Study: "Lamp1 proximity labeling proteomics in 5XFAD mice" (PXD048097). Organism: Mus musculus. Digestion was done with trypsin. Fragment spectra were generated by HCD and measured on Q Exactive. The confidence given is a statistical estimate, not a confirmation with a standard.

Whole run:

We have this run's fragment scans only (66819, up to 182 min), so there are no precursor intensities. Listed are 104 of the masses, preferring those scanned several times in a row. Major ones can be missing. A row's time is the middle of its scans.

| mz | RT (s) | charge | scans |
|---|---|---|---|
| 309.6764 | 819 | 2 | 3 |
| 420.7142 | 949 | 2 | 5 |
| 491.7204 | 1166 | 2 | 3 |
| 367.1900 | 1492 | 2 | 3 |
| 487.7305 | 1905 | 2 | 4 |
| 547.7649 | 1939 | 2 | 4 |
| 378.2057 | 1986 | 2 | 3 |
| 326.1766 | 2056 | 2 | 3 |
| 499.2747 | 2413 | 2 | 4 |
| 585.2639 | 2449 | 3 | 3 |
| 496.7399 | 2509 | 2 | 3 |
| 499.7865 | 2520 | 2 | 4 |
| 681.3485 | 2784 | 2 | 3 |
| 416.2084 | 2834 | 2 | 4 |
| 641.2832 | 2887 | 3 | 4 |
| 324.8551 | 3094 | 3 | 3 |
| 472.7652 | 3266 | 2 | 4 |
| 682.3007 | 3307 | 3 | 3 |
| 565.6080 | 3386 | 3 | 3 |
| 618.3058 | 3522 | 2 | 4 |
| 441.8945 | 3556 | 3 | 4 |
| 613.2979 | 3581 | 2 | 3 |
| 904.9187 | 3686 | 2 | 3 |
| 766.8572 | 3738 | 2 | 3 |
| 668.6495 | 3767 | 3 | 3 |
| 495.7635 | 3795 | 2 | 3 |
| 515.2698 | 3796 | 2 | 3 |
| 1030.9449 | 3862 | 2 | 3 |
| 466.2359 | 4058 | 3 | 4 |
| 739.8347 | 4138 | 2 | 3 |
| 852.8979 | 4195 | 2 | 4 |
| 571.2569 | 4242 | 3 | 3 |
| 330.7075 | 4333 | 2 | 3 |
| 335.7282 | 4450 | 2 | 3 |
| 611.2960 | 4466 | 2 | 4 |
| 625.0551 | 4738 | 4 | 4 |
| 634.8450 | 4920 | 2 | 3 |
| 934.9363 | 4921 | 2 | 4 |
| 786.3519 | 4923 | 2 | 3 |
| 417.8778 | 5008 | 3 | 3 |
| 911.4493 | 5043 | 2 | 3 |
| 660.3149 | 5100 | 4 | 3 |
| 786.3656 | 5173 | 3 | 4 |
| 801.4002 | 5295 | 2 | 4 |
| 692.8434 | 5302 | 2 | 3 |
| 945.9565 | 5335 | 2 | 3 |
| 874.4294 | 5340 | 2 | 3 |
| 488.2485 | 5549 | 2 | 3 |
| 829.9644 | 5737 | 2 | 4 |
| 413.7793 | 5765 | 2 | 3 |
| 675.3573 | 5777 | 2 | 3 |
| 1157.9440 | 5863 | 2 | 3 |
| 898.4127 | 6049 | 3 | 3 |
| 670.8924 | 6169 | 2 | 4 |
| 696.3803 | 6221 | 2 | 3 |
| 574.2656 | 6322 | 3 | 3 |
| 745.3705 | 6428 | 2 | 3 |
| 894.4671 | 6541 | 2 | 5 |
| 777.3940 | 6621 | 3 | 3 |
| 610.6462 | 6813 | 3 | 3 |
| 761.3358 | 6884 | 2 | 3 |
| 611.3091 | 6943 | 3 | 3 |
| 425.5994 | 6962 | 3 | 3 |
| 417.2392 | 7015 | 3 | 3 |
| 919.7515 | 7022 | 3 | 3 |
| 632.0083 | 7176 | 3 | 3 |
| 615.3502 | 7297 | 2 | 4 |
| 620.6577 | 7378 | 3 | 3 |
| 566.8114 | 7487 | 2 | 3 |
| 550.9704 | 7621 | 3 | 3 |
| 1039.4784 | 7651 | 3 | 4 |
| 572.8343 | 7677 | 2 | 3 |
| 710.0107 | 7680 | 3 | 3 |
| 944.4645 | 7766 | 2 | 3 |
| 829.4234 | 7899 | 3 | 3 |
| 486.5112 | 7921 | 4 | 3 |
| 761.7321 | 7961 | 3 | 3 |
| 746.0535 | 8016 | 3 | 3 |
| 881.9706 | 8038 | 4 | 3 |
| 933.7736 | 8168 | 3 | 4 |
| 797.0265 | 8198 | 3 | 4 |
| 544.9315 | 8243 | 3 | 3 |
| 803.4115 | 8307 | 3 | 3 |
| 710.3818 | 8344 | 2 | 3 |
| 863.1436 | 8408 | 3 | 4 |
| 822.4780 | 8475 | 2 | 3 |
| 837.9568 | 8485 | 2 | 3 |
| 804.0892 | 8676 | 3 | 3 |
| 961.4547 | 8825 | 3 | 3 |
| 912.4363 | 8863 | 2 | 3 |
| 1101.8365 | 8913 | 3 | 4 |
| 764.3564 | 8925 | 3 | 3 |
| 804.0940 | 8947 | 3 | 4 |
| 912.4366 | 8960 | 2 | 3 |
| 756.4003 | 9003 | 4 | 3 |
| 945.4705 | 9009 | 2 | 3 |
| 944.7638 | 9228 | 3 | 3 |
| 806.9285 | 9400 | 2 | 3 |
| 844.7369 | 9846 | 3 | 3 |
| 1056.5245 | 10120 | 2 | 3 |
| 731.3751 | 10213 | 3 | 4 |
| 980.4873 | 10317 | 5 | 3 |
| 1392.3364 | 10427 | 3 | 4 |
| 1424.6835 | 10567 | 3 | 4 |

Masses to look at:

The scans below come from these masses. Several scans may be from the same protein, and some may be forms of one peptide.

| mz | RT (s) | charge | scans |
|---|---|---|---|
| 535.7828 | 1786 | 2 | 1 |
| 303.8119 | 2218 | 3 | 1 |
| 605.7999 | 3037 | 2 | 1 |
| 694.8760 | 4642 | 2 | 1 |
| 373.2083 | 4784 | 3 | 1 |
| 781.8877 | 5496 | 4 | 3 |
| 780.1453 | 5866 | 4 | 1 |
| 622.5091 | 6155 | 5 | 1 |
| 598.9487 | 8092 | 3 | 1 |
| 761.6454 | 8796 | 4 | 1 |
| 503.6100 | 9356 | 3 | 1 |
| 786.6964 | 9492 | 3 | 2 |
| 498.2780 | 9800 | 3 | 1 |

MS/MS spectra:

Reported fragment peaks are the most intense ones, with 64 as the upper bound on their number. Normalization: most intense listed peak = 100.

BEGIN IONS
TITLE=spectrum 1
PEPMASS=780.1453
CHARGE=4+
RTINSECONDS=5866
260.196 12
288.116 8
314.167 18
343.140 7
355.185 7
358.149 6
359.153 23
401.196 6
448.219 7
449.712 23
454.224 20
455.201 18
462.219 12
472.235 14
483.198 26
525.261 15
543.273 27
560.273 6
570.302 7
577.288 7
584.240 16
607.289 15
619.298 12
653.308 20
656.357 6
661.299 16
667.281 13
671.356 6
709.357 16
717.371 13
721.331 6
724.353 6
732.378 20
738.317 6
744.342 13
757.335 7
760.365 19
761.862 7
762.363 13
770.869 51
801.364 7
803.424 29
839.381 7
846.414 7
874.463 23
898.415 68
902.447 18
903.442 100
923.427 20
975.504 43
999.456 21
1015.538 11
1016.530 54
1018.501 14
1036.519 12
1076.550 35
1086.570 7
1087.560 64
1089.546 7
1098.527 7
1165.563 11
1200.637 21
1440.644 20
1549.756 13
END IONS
Likeliest peptide: ALSDHHVYLEGTLLKPNMVTPGHAC(+57.02)TQK
ID confidence: probable, 90%
Assigned peaks:
288.116  internal EGT
343.140  internal PNM
449.712  y8++
462.219  b8++
607.289  y5
653.308  b12-H2O++
661.299  b6
732.378  y20+++
744.342  y6
760.365  b7
801.364  y7
898.415  y8
923.427  b8
999.456  y9
1018.501  b9-H2O
1036.519  b9
1089.546  y20-NH3++
1098.527  y10
1165.563  b10
1440.644  y13

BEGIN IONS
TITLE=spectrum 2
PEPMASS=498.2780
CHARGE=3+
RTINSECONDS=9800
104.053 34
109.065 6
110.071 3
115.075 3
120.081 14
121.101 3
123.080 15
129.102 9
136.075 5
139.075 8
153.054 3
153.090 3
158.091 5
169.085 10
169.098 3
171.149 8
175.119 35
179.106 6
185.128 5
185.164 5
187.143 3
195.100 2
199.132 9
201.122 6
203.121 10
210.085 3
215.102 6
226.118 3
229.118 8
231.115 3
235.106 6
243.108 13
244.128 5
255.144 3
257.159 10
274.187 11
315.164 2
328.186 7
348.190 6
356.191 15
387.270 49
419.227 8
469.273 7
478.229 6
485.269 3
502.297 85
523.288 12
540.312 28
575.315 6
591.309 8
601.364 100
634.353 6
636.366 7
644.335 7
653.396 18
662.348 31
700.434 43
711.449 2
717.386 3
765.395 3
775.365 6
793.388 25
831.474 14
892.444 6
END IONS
Likeliest peptide: DKSFLAMVVDIVR
ID confidence: secure, 98%
Assigned peaks:
104.053  imm M
120.081  imm F
158.091  y1-NH3
175.119  y1
185.128  internal LA
201.122  internal DI-CO
203.121  internal MV-CO
215.102  internal VD
226.118  b2-H2O
229.118  internal DI
231.115  internal MV
235.106  internal SF
244.128  b2
257.159  y2-NH3
274.187  y2
328.186  internal VDI
348.190  internal SFL
387.270  y3
419.227  internal SFLA
478.229  b4
485.269  y4-NH3
502.297  y4
591.309  b5
601.364  y5
634.353  a6
644.335  b6-H2O
662.348  b6
700.434  y6
765.395  a7
793.388  b7
831.474  y7

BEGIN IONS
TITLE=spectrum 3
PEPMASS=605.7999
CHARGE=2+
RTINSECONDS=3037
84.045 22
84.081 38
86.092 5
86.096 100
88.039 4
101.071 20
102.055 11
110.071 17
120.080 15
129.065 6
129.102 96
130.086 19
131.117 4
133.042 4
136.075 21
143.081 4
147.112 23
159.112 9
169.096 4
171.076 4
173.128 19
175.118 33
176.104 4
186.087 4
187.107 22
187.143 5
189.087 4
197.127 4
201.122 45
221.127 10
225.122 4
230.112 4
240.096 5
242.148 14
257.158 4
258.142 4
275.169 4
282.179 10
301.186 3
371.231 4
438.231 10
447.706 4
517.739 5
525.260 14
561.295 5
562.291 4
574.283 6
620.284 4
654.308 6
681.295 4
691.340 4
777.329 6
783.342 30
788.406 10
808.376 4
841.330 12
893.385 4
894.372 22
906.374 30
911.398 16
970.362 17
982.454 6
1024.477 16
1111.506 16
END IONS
Likeliest peptide: VSLQEESYQK
ID confidence: secure, 99%
Assigned peaks:
84.045  imm E-H2O
84.081  imm K-NH3
86.096  imm L/I
101.071  imm Q
102.055  imm E
129.102  y1-H2O
130.086  y1-NH3
136.075  imm Y
147.112  y1
159.112  a2
169.096  b2-H2O
187.107  b2
257.158  y2-H2O
258.142  y2-NH3
275.169  y2
282.179  b3-H2O
438.231  y3
525.260  y4
654.308  y5
783.342  y6
893.385  y7-H2O
894.372  y7-NH3
911.398  y7
1024.477  y8
1111.506  y9

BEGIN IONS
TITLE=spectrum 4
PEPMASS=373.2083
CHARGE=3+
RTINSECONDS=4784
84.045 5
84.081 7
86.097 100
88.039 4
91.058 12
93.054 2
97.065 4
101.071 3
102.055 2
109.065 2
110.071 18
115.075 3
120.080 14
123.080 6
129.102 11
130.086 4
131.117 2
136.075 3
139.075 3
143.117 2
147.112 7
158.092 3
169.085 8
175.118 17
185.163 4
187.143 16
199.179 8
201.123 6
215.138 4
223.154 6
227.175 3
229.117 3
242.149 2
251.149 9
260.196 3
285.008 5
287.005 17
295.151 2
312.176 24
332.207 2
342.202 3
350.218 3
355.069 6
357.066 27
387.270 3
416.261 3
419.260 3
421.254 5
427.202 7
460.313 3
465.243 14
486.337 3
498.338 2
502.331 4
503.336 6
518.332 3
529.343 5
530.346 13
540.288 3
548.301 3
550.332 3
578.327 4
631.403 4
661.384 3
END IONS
Likeliest peptide: HLVDLLDHR
ID confidence: secure, 99%
Assigned peaks:
86.097  imm L/I
88.039  imm D
110.071  imm H
158.092  y1-NH3
175.118  y1
199.179  internal LL-CO
201.123  internal DL-CO
223.154  a2
227.175  internal LL
229.117  internal DL
251.149  b2
295.151  y2-NH3
312.176  y2
332.207  b3-H2O
342.202  internal DLL
350.218  b3
427.202  y3
465.243  b4
540.288  y4
550.332  a5
578.327  b5

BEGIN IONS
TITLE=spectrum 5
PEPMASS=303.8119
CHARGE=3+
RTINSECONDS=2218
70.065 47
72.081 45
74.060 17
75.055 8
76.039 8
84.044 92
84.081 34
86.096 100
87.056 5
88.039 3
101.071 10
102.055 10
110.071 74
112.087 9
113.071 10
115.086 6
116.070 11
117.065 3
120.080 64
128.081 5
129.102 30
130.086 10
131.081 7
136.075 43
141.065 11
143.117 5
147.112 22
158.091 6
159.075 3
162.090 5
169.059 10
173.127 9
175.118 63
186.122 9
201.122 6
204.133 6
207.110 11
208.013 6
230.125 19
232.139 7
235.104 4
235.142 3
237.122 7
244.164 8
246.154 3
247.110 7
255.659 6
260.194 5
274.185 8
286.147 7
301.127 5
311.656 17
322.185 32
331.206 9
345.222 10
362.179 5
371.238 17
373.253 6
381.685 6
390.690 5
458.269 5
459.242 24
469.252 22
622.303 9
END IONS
Likeliest peptide: EGTYHFR
ID confidence: secure, 99%
Assigned peaks:
74.060  imm T
84.044  imm E-H2O
102.055  a1
110.071  imm H
112.087  imm R-NH3
120.080  imm F
136.075  imm Y
158.091  y1-NH3
159.075  a2
169.059  b2-H2O
175.118  y1
230.125  y3++
311.656  y4++
322.185  y2
362.179  y5++
381.685  y6-H2O++
390.690  y6++
459.242  y3
622.303  y4

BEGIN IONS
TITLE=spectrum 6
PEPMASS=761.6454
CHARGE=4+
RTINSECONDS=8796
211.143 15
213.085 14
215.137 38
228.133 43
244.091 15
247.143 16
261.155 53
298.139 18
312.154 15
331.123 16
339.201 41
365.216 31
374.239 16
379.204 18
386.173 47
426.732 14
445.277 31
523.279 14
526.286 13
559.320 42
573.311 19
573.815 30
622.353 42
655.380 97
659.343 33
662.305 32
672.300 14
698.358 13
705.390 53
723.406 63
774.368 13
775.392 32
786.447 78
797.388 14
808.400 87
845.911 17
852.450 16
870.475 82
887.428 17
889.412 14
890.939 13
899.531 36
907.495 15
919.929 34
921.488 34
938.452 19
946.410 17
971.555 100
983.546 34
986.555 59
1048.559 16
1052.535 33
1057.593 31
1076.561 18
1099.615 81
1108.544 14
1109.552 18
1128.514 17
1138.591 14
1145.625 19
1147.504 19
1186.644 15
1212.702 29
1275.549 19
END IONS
Likeliest peptide: TVPPAVTGVTFLSGGQSEEEASINLNAINK
ID confidence: probable, 90%
Assigned peaks:
261.155  y2
365.216  internal VPPA
374.239  y3
445.277  y4
559.320  y5
655.380  y6-NH3
705.390  b8-H2O
723.406  b8
786.447  y7
887.428  y17++
899.531  y8
986.555  y9
1057.593  y10
1186.644  y11

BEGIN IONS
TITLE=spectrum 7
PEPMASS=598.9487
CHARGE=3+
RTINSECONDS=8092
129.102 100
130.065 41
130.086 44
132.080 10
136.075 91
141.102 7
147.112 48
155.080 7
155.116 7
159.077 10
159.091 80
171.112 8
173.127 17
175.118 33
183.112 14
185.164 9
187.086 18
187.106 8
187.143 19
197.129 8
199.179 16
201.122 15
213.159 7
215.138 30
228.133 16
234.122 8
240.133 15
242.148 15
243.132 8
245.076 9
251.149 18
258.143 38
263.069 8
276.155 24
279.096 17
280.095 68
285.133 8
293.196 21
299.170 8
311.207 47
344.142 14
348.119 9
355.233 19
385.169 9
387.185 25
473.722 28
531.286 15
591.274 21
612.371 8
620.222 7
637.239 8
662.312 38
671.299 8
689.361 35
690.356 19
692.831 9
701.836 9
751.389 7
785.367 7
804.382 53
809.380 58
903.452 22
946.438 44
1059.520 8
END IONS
Likeliest peptide: KC(+47.98)IEDVIHFAWEEK
ID confidence: uncertain, 50%
Assigned peaks:
129.102  y1-H2O
130.086  y1-NH3
147.112  y1
159.091  imm W
258.143  y2-H2O
263.069  b2-NH3
276.155  y2
280.095  b2
344.142  internal EDV
387.185  y3-H2O
473.722  y7++
591.274  y4
620.222  b5-NH3
662.312  y5
692.831  y11-H2O++
701.836  y11++
809.380  y6
946.438  y7
1059.520  y8

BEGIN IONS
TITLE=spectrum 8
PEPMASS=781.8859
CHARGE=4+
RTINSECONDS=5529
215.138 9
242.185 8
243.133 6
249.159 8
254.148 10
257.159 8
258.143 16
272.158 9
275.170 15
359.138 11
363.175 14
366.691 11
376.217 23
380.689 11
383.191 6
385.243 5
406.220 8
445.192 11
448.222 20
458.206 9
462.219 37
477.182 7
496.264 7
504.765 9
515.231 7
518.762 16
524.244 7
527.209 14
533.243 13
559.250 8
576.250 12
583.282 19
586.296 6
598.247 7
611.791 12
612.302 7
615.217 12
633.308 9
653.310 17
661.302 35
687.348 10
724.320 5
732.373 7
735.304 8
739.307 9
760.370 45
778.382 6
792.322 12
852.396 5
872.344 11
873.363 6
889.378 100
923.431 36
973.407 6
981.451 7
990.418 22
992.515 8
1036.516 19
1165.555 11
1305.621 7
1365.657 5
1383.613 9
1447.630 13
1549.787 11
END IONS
Compared with scan 1, this peptide measures about 6.96 Da heavier. The peaks in common include that scan's b6, b7, b8, b8++, b9 and b10. Shifted by that mass: that scan's y13 to 1447.630.
Likeliest peptide: ALSDHHVYLEGTLLKPNM(+15.99)VTPGHAC(+47.98)TQK
ID confidence: probable, 90%
Assigned peaks:
215.138  internal TL
242.185  internal LK
243.133  internal LE
254.148  b3-H2O
257.159  y2-H2O
258.143  y2-NH3
272.158  b3
275.170  y2
359.138  internal PNM(+15.99)
363.175  internal PGHA
376.217  y3
380.689  b7++
385.243  internal GTLL
445.192  y8++
458.206  internal PNM(+15.99)V
462.219  b8++
477.182  internal SDHH
518.762  b9++
524.244  b5
527.209  y4
559.250  internal PNM(+15.99)VT
583.282  b10++
598.247  y5
611.791  b11++
615.217  internal PGHAC(+47.98)T
633.308  a6
653.310  b12-H2O++
661.302  b6
724.320  y13++
732.373  a7
735.304  y6
760.370  b7
792.322  y7
872.344  y8-NH3
889.378  y8
923.431  b8
973.407  y9-NH3
990.418  y9
1036.516  b9
1165.555  b10
1305.621  b12-H2O
1447.630  y13
1549.787  b14

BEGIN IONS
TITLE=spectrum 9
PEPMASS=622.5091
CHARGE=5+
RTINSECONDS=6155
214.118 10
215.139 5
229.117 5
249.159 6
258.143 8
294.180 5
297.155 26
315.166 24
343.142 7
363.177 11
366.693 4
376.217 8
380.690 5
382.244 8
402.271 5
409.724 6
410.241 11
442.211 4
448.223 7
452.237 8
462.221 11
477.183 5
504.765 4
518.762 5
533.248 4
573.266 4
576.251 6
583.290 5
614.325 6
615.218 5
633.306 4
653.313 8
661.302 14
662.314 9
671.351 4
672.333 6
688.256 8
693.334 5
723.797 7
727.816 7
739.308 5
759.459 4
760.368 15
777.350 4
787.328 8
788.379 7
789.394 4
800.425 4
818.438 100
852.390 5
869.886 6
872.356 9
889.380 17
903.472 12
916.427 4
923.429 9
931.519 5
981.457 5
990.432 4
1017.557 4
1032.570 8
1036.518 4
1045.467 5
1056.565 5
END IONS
Likeliest peptide: ALSDHHVYLEGTLLKPNMVTPGHAC(+47.98)TQK
ID confidence: outside chance, 35%
Assigned peaks:
258.143  y2-NH3
343.142  internal PNM
363.177  internal PGHA
376.217  y3
380.690  b7++
442.211  internal PNMV
462.221  b8++
477.183  internal SDHH
518.762  b9++
583.290  b10++
615.218  internal PGHAC(+47.98)T
633.306  a6
653.313  b12-H2O++
661.302  b6
662.314  b12++
760.368  b7
872.356  y8-NH3
889.380  y8
923.429  b8
990.432  y9
1036.518  b9

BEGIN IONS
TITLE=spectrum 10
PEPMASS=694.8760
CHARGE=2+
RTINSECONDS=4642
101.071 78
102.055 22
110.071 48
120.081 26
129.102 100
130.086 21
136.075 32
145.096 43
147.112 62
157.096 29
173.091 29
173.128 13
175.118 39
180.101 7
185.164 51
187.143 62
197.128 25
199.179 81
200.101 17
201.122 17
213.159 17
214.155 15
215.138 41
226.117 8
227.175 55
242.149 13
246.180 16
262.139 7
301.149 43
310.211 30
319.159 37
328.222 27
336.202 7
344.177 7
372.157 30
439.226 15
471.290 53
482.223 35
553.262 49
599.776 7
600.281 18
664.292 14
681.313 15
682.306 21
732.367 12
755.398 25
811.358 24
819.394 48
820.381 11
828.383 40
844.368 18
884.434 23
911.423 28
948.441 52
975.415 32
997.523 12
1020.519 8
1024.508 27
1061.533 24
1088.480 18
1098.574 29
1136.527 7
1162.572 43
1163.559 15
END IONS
Likeliest peptide: ILTLESM(+15.99)NPQVK
ID confidence: secure, 99%
Assigned peaks:
101.071  imm Q
102.055  imm E
129.102  y1-H2O
130.086  y1-NH3
147.112  y1
199.179  a2
227.175  b2
246.180  y2
310.211  b3-H2O
328.222  b3
344.177  internal TLE
439.226  internal NPQV
471.290  y4
732.367  y6
755.398  y7-CH4SO
819.394  y7
948.441  y8
997.523  y9-CH4SO
1061.533  y9
1098.574  y10-CH4SO
1162.572  y10
Probable co-eluting peptide: TAQIM(+15.99)FQAYGDK, charge 2, m/z 694.83; its peaks: b2 173.091, y2 262.139, b3 301.149, y3 319.159, y4 482.223, y5 553.262, y6 681.313, y7 828.383, y8 975.415

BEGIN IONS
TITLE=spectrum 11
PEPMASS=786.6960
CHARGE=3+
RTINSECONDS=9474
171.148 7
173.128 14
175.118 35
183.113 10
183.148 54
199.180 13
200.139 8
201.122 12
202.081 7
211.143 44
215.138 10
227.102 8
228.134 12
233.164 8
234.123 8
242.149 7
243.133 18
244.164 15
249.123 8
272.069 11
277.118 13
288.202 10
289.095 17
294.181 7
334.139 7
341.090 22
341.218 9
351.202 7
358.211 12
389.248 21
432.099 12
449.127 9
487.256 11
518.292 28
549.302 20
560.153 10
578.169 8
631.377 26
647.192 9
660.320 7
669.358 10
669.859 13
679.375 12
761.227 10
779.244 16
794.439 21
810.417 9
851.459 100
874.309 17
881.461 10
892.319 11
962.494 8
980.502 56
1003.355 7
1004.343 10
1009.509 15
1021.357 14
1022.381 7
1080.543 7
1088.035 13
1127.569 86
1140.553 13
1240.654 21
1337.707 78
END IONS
Likeliest peptide: unidentified

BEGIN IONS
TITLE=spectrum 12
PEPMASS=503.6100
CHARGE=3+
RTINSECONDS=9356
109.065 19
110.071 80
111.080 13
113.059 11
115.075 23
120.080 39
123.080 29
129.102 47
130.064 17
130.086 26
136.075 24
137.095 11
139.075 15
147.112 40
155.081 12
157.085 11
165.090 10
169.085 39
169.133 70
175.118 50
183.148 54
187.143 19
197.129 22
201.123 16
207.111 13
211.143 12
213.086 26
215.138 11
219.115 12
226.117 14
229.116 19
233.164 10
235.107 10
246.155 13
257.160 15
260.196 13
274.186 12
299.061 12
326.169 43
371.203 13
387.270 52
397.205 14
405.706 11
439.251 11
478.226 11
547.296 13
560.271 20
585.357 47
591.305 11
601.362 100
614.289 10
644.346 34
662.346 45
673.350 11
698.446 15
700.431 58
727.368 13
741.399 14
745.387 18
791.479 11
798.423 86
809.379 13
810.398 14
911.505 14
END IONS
Compared with scan 2, the neutral mass is about 16.00 Da heavier. Shared peaks include that scan's b4, b5, b6, y1, y2, y3, y5 and y6. Moved by the same mass: scan 2's b7 to 809.379.
Likeliest peptide: DKSFLAM(+15.99)VVDIVR
ID confidence: secure, 99%
Assigned peaks:
120.080  imm F
175.118  y1
226.117  b2-H2O
257.160  y2-NH3
274.186  y2
387.270  y3
478.226  b4
591.305  b5
601.362  y5
662.346  b6
700.431  y6
745.387  b7-CH4SO
809.379  b7

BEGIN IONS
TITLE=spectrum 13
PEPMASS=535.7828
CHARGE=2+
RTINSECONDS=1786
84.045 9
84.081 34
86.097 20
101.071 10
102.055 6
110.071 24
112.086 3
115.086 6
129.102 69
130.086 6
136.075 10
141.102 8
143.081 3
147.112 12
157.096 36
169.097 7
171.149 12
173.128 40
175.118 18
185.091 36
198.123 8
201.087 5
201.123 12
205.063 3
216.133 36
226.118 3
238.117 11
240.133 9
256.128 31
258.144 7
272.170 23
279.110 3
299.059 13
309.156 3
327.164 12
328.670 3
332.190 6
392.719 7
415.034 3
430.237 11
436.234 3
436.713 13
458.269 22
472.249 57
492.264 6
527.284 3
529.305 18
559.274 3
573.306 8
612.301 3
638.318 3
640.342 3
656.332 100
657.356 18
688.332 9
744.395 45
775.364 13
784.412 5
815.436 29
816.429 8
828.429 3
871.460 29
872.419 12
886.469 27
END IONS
Likeliest peptide: SPAASQAPVSR
ID confidence: secure, 99%
Assigned peaks:
84.045  imm Q-NH3
101.071  imm Q
112.086  imm R-NH3
157.096  a2
175.118  y1
185.091  b2
238.117  b3-H2O
240.133  internal PAA
256.128  b3
309.156  b4-H2O
327.164  b4
458.269  y4
492.264  y10++
529.305  y5
640.342  y6-NH3
744.395  y7
815.436  y8
886.469  y9

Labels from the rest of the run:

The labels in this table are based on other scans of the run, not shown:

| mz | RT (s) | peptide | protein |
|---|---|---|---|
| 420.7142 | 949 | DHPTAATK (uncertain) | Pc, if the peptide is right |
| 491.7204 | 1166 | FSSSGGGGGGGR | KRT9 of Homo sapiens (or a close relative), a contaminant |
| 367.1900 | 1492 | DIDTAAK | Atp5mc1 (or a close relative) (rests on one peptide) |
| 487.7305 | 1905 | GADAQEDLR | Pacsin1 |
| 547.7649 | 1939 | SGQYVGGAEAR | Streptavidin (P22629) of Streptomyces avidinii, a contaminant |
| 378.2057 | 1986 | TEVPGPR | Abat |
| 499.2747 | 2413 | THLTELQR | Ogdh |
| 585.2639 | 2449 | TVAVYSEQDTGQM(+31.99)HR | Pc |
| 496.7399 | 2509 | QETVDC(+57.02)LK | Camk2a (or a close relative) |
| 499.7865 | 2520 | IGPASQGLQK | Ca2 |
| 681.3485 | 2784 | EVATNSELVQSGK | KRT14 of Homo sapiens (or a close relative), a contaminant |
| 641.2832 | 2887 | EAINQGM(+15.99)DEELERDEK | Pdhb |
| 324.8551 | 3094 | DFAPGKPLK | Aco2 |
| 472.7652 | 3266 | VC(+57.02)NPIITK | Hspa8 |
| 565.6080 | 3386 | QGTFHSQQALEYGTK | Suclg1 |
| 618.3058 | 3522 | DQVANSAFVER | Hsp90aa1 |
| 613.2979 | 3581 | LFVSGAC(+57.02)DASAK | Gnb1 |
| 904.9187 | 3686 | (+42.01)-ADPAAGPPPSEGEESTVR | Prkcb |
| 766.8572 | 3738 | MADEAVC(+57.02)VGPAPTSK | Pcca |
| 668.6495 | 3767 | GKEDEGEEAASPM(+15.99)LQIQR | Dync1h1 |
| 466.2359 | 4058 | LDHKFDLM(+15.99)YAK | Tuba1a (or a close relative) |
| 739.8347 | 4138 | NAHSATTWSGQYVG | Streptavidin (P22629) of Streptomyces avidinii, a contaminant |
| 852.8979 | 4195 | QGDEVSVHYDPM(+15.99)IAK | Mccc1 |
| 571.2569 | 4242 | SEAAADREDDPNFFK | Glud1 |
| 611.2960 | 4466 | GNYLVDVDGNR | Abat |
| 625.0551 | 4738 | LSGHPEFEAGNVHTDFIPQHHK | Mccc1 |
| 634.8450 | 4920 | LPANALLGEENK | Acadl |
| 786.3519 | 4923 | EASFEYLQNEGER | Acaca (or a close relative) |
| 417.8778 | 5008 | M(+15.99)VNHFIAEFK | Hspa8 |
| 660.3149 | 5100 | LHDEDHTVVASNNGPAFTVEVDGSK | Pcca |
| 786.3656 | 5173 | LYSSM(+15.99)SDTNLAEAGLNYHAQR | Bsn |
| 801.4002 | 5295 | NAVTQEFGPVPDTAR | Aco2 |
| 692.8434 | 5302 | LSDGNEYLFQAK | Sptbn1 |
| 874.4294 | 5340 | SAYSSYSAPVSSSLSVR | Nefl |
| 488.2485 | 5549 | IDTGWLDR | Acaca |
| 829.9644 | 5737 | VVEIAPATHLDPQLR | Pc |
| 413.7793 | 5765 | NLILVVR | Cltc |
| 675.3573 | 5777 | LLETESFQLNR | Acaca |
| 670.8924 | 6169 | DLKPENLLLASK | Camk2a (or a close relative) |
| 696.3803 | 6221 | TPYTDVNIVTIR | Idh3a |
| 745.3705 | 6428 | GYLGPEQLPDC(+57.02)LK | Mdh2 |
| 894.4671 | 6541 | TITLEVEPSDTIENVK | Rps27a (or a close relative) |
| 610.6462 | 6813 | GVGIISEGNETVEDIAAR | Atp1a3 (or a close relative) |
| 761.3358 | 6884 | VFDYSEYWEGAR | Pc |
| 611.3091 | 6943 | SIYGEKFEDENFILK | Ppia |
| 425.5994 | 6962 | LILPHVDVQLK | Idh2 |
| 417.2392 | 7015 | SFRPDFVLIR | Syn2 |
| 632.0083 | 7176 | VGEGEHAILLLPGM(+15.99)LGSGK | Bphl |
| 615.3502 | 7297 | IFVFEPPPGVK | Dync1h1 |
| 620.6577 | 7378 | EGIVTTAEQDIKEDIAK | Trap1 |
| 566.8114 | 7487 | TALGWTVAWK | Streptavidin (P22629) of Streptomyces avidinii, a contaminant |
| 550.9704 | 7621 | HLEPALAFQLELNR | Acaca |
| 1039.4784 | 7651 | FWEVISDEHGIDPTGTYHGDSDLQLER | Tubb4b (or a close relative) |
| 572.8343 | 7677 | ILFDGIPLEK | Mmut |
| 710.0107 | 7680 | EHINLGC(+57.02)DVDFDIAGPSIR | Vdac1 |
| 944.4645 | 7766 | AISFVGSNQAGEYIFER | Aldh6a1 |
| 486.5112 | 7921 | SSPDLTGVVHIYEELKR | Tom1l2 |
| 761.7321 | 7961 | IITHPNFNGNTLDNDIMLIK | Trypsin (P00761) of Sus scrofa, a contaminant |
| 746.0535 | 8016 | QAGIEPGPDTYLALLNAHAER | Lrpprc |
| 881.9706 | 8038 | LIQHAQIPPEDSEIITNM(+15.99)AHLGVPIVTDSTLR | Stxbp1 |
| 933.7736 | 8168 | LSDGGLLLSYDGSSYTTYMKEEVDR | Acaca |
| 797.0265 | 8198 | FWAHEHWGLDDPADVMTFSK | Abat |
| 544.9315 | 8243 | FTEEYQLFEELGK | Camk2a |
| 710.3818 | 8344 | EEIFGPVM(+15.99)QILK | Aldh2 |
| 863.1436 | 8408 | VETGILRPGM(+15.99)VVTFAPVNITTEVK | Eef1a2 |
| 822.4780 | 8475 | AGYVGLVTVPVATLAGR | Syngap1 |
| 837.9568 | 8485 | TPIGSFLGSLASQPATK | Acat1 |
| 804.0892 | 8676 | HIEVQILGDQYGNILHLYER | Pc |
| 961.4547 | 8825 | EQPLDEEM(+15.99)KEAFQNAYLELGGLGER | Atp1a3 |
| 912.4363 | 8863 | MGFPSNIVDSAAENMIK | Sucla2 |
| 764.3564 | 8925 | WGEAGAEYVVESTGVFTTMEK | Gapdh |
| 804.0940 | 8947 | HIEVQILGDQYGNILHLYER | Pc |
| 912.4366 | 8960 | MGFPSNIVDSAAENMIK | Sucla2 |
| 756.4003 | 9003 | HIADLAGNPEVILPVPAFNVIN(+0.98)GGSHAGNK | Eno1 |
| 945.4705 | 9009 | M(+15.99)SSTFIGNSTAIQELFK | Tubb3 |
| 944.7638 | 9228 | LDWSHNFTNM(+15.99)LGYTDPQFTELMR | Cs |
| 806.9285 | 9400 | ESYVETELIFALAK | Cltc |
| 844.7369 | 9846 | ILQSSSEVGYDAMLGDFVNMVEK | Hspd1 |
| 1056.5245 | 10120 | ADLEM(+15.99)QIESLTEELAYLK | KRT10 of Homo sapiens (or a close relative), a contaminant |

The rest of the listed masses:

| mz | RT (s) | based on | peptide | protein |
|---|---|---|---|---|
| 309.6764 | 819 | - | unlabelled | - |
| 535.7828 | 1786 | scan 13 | SPAASQAPVSR | Pde4b |
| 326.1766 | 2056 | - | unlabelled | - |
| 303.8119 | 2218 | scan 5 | EGTYHFR | Gpt2 (or a close relative) |
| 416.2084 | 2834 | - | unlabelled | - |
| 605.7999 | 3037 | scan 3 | VSLQEESYQK | Pde4b |
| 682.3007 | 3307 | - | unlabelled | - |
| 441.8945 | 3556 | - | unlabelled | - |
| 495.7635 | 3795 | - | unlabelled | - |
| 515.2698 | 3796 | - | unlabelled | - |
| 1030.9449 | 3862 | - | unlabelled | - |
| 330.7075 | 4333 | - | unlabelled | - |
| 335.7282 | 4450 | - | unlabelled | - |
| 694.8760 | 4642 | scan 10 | ILTLESM(+15.99)NPQVK | Gpt2 |
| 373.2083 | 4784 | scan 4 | HLVDLLDHR | Pkp4 |
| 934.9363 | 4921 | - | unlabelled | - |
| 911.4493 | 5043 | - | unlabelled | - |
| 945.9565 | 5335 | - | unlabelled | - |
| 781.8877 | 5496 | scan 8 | ALSDHHVYLEGTLLKPNM(+15.99)VTPGHAC(+47.98)TQK | Aldoa |
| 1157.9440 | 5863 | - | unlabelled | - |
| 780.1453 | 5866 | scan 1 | ALSDHHVYLEGTLLKPNMVTPGHAC(+57.02)TQK | Aldoa |
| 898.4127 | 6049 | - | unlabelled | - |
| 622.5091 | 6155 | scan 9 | ALSDHHVYLEGTLLKPNMVTPGHAC(+47.98)TQK (only a guess) | Aldoa, if the peptide is right |
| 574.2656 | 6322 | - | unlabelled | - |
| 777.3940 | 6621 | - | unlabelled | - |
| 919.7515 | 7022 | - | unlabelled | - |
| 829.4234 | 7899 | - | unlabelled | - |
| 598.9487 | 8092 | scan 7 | KC(+47.98)IEDVIHFAWEEK (only a guess) | Gpt2, if the peptide is right |
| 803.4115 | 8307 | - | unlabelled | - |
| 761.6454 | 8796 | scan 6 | TVPPAVTGVTFLSGGQSEEEASINLNAINK | Aldoa |
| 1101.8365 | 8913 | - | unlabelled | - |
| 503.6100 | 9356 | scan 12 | DKSFLAM(+15.99)VVDIVR | Pdxk |
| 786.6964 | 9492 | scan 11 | unlabelled | - |
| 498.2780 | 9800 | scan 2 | DKSFLAMVVDIVR | Pdxk |
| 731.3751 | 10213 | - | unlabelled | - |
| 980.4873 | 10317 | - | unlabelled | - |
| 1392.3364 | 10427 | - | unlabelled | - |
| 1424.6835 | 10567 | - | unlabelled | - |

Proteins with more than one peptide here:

- Scans 1, 6 and 8: 2 peptides of Fructose-bisphosphate aldolase A (Aldoa, P05064). These scans cover residues 216-243 and 260-289 of its 364 residues. Scan 9 may belong here too.
- Scans 3 and 13: 2 peptides of Phosphodiesterase (Pde4b, B1AWC9). These scans cover residues 197-217 of its 736 residues.
- Scans 5 and 10: 2 peptides of Alanine aminotransferase 2 (Gpt2, Q8BGT5). These scans cover residues 47-58 and 487-493 of its 522 residues. 1 of the peptides could also come from a close relative. Scan 7 may belong here too.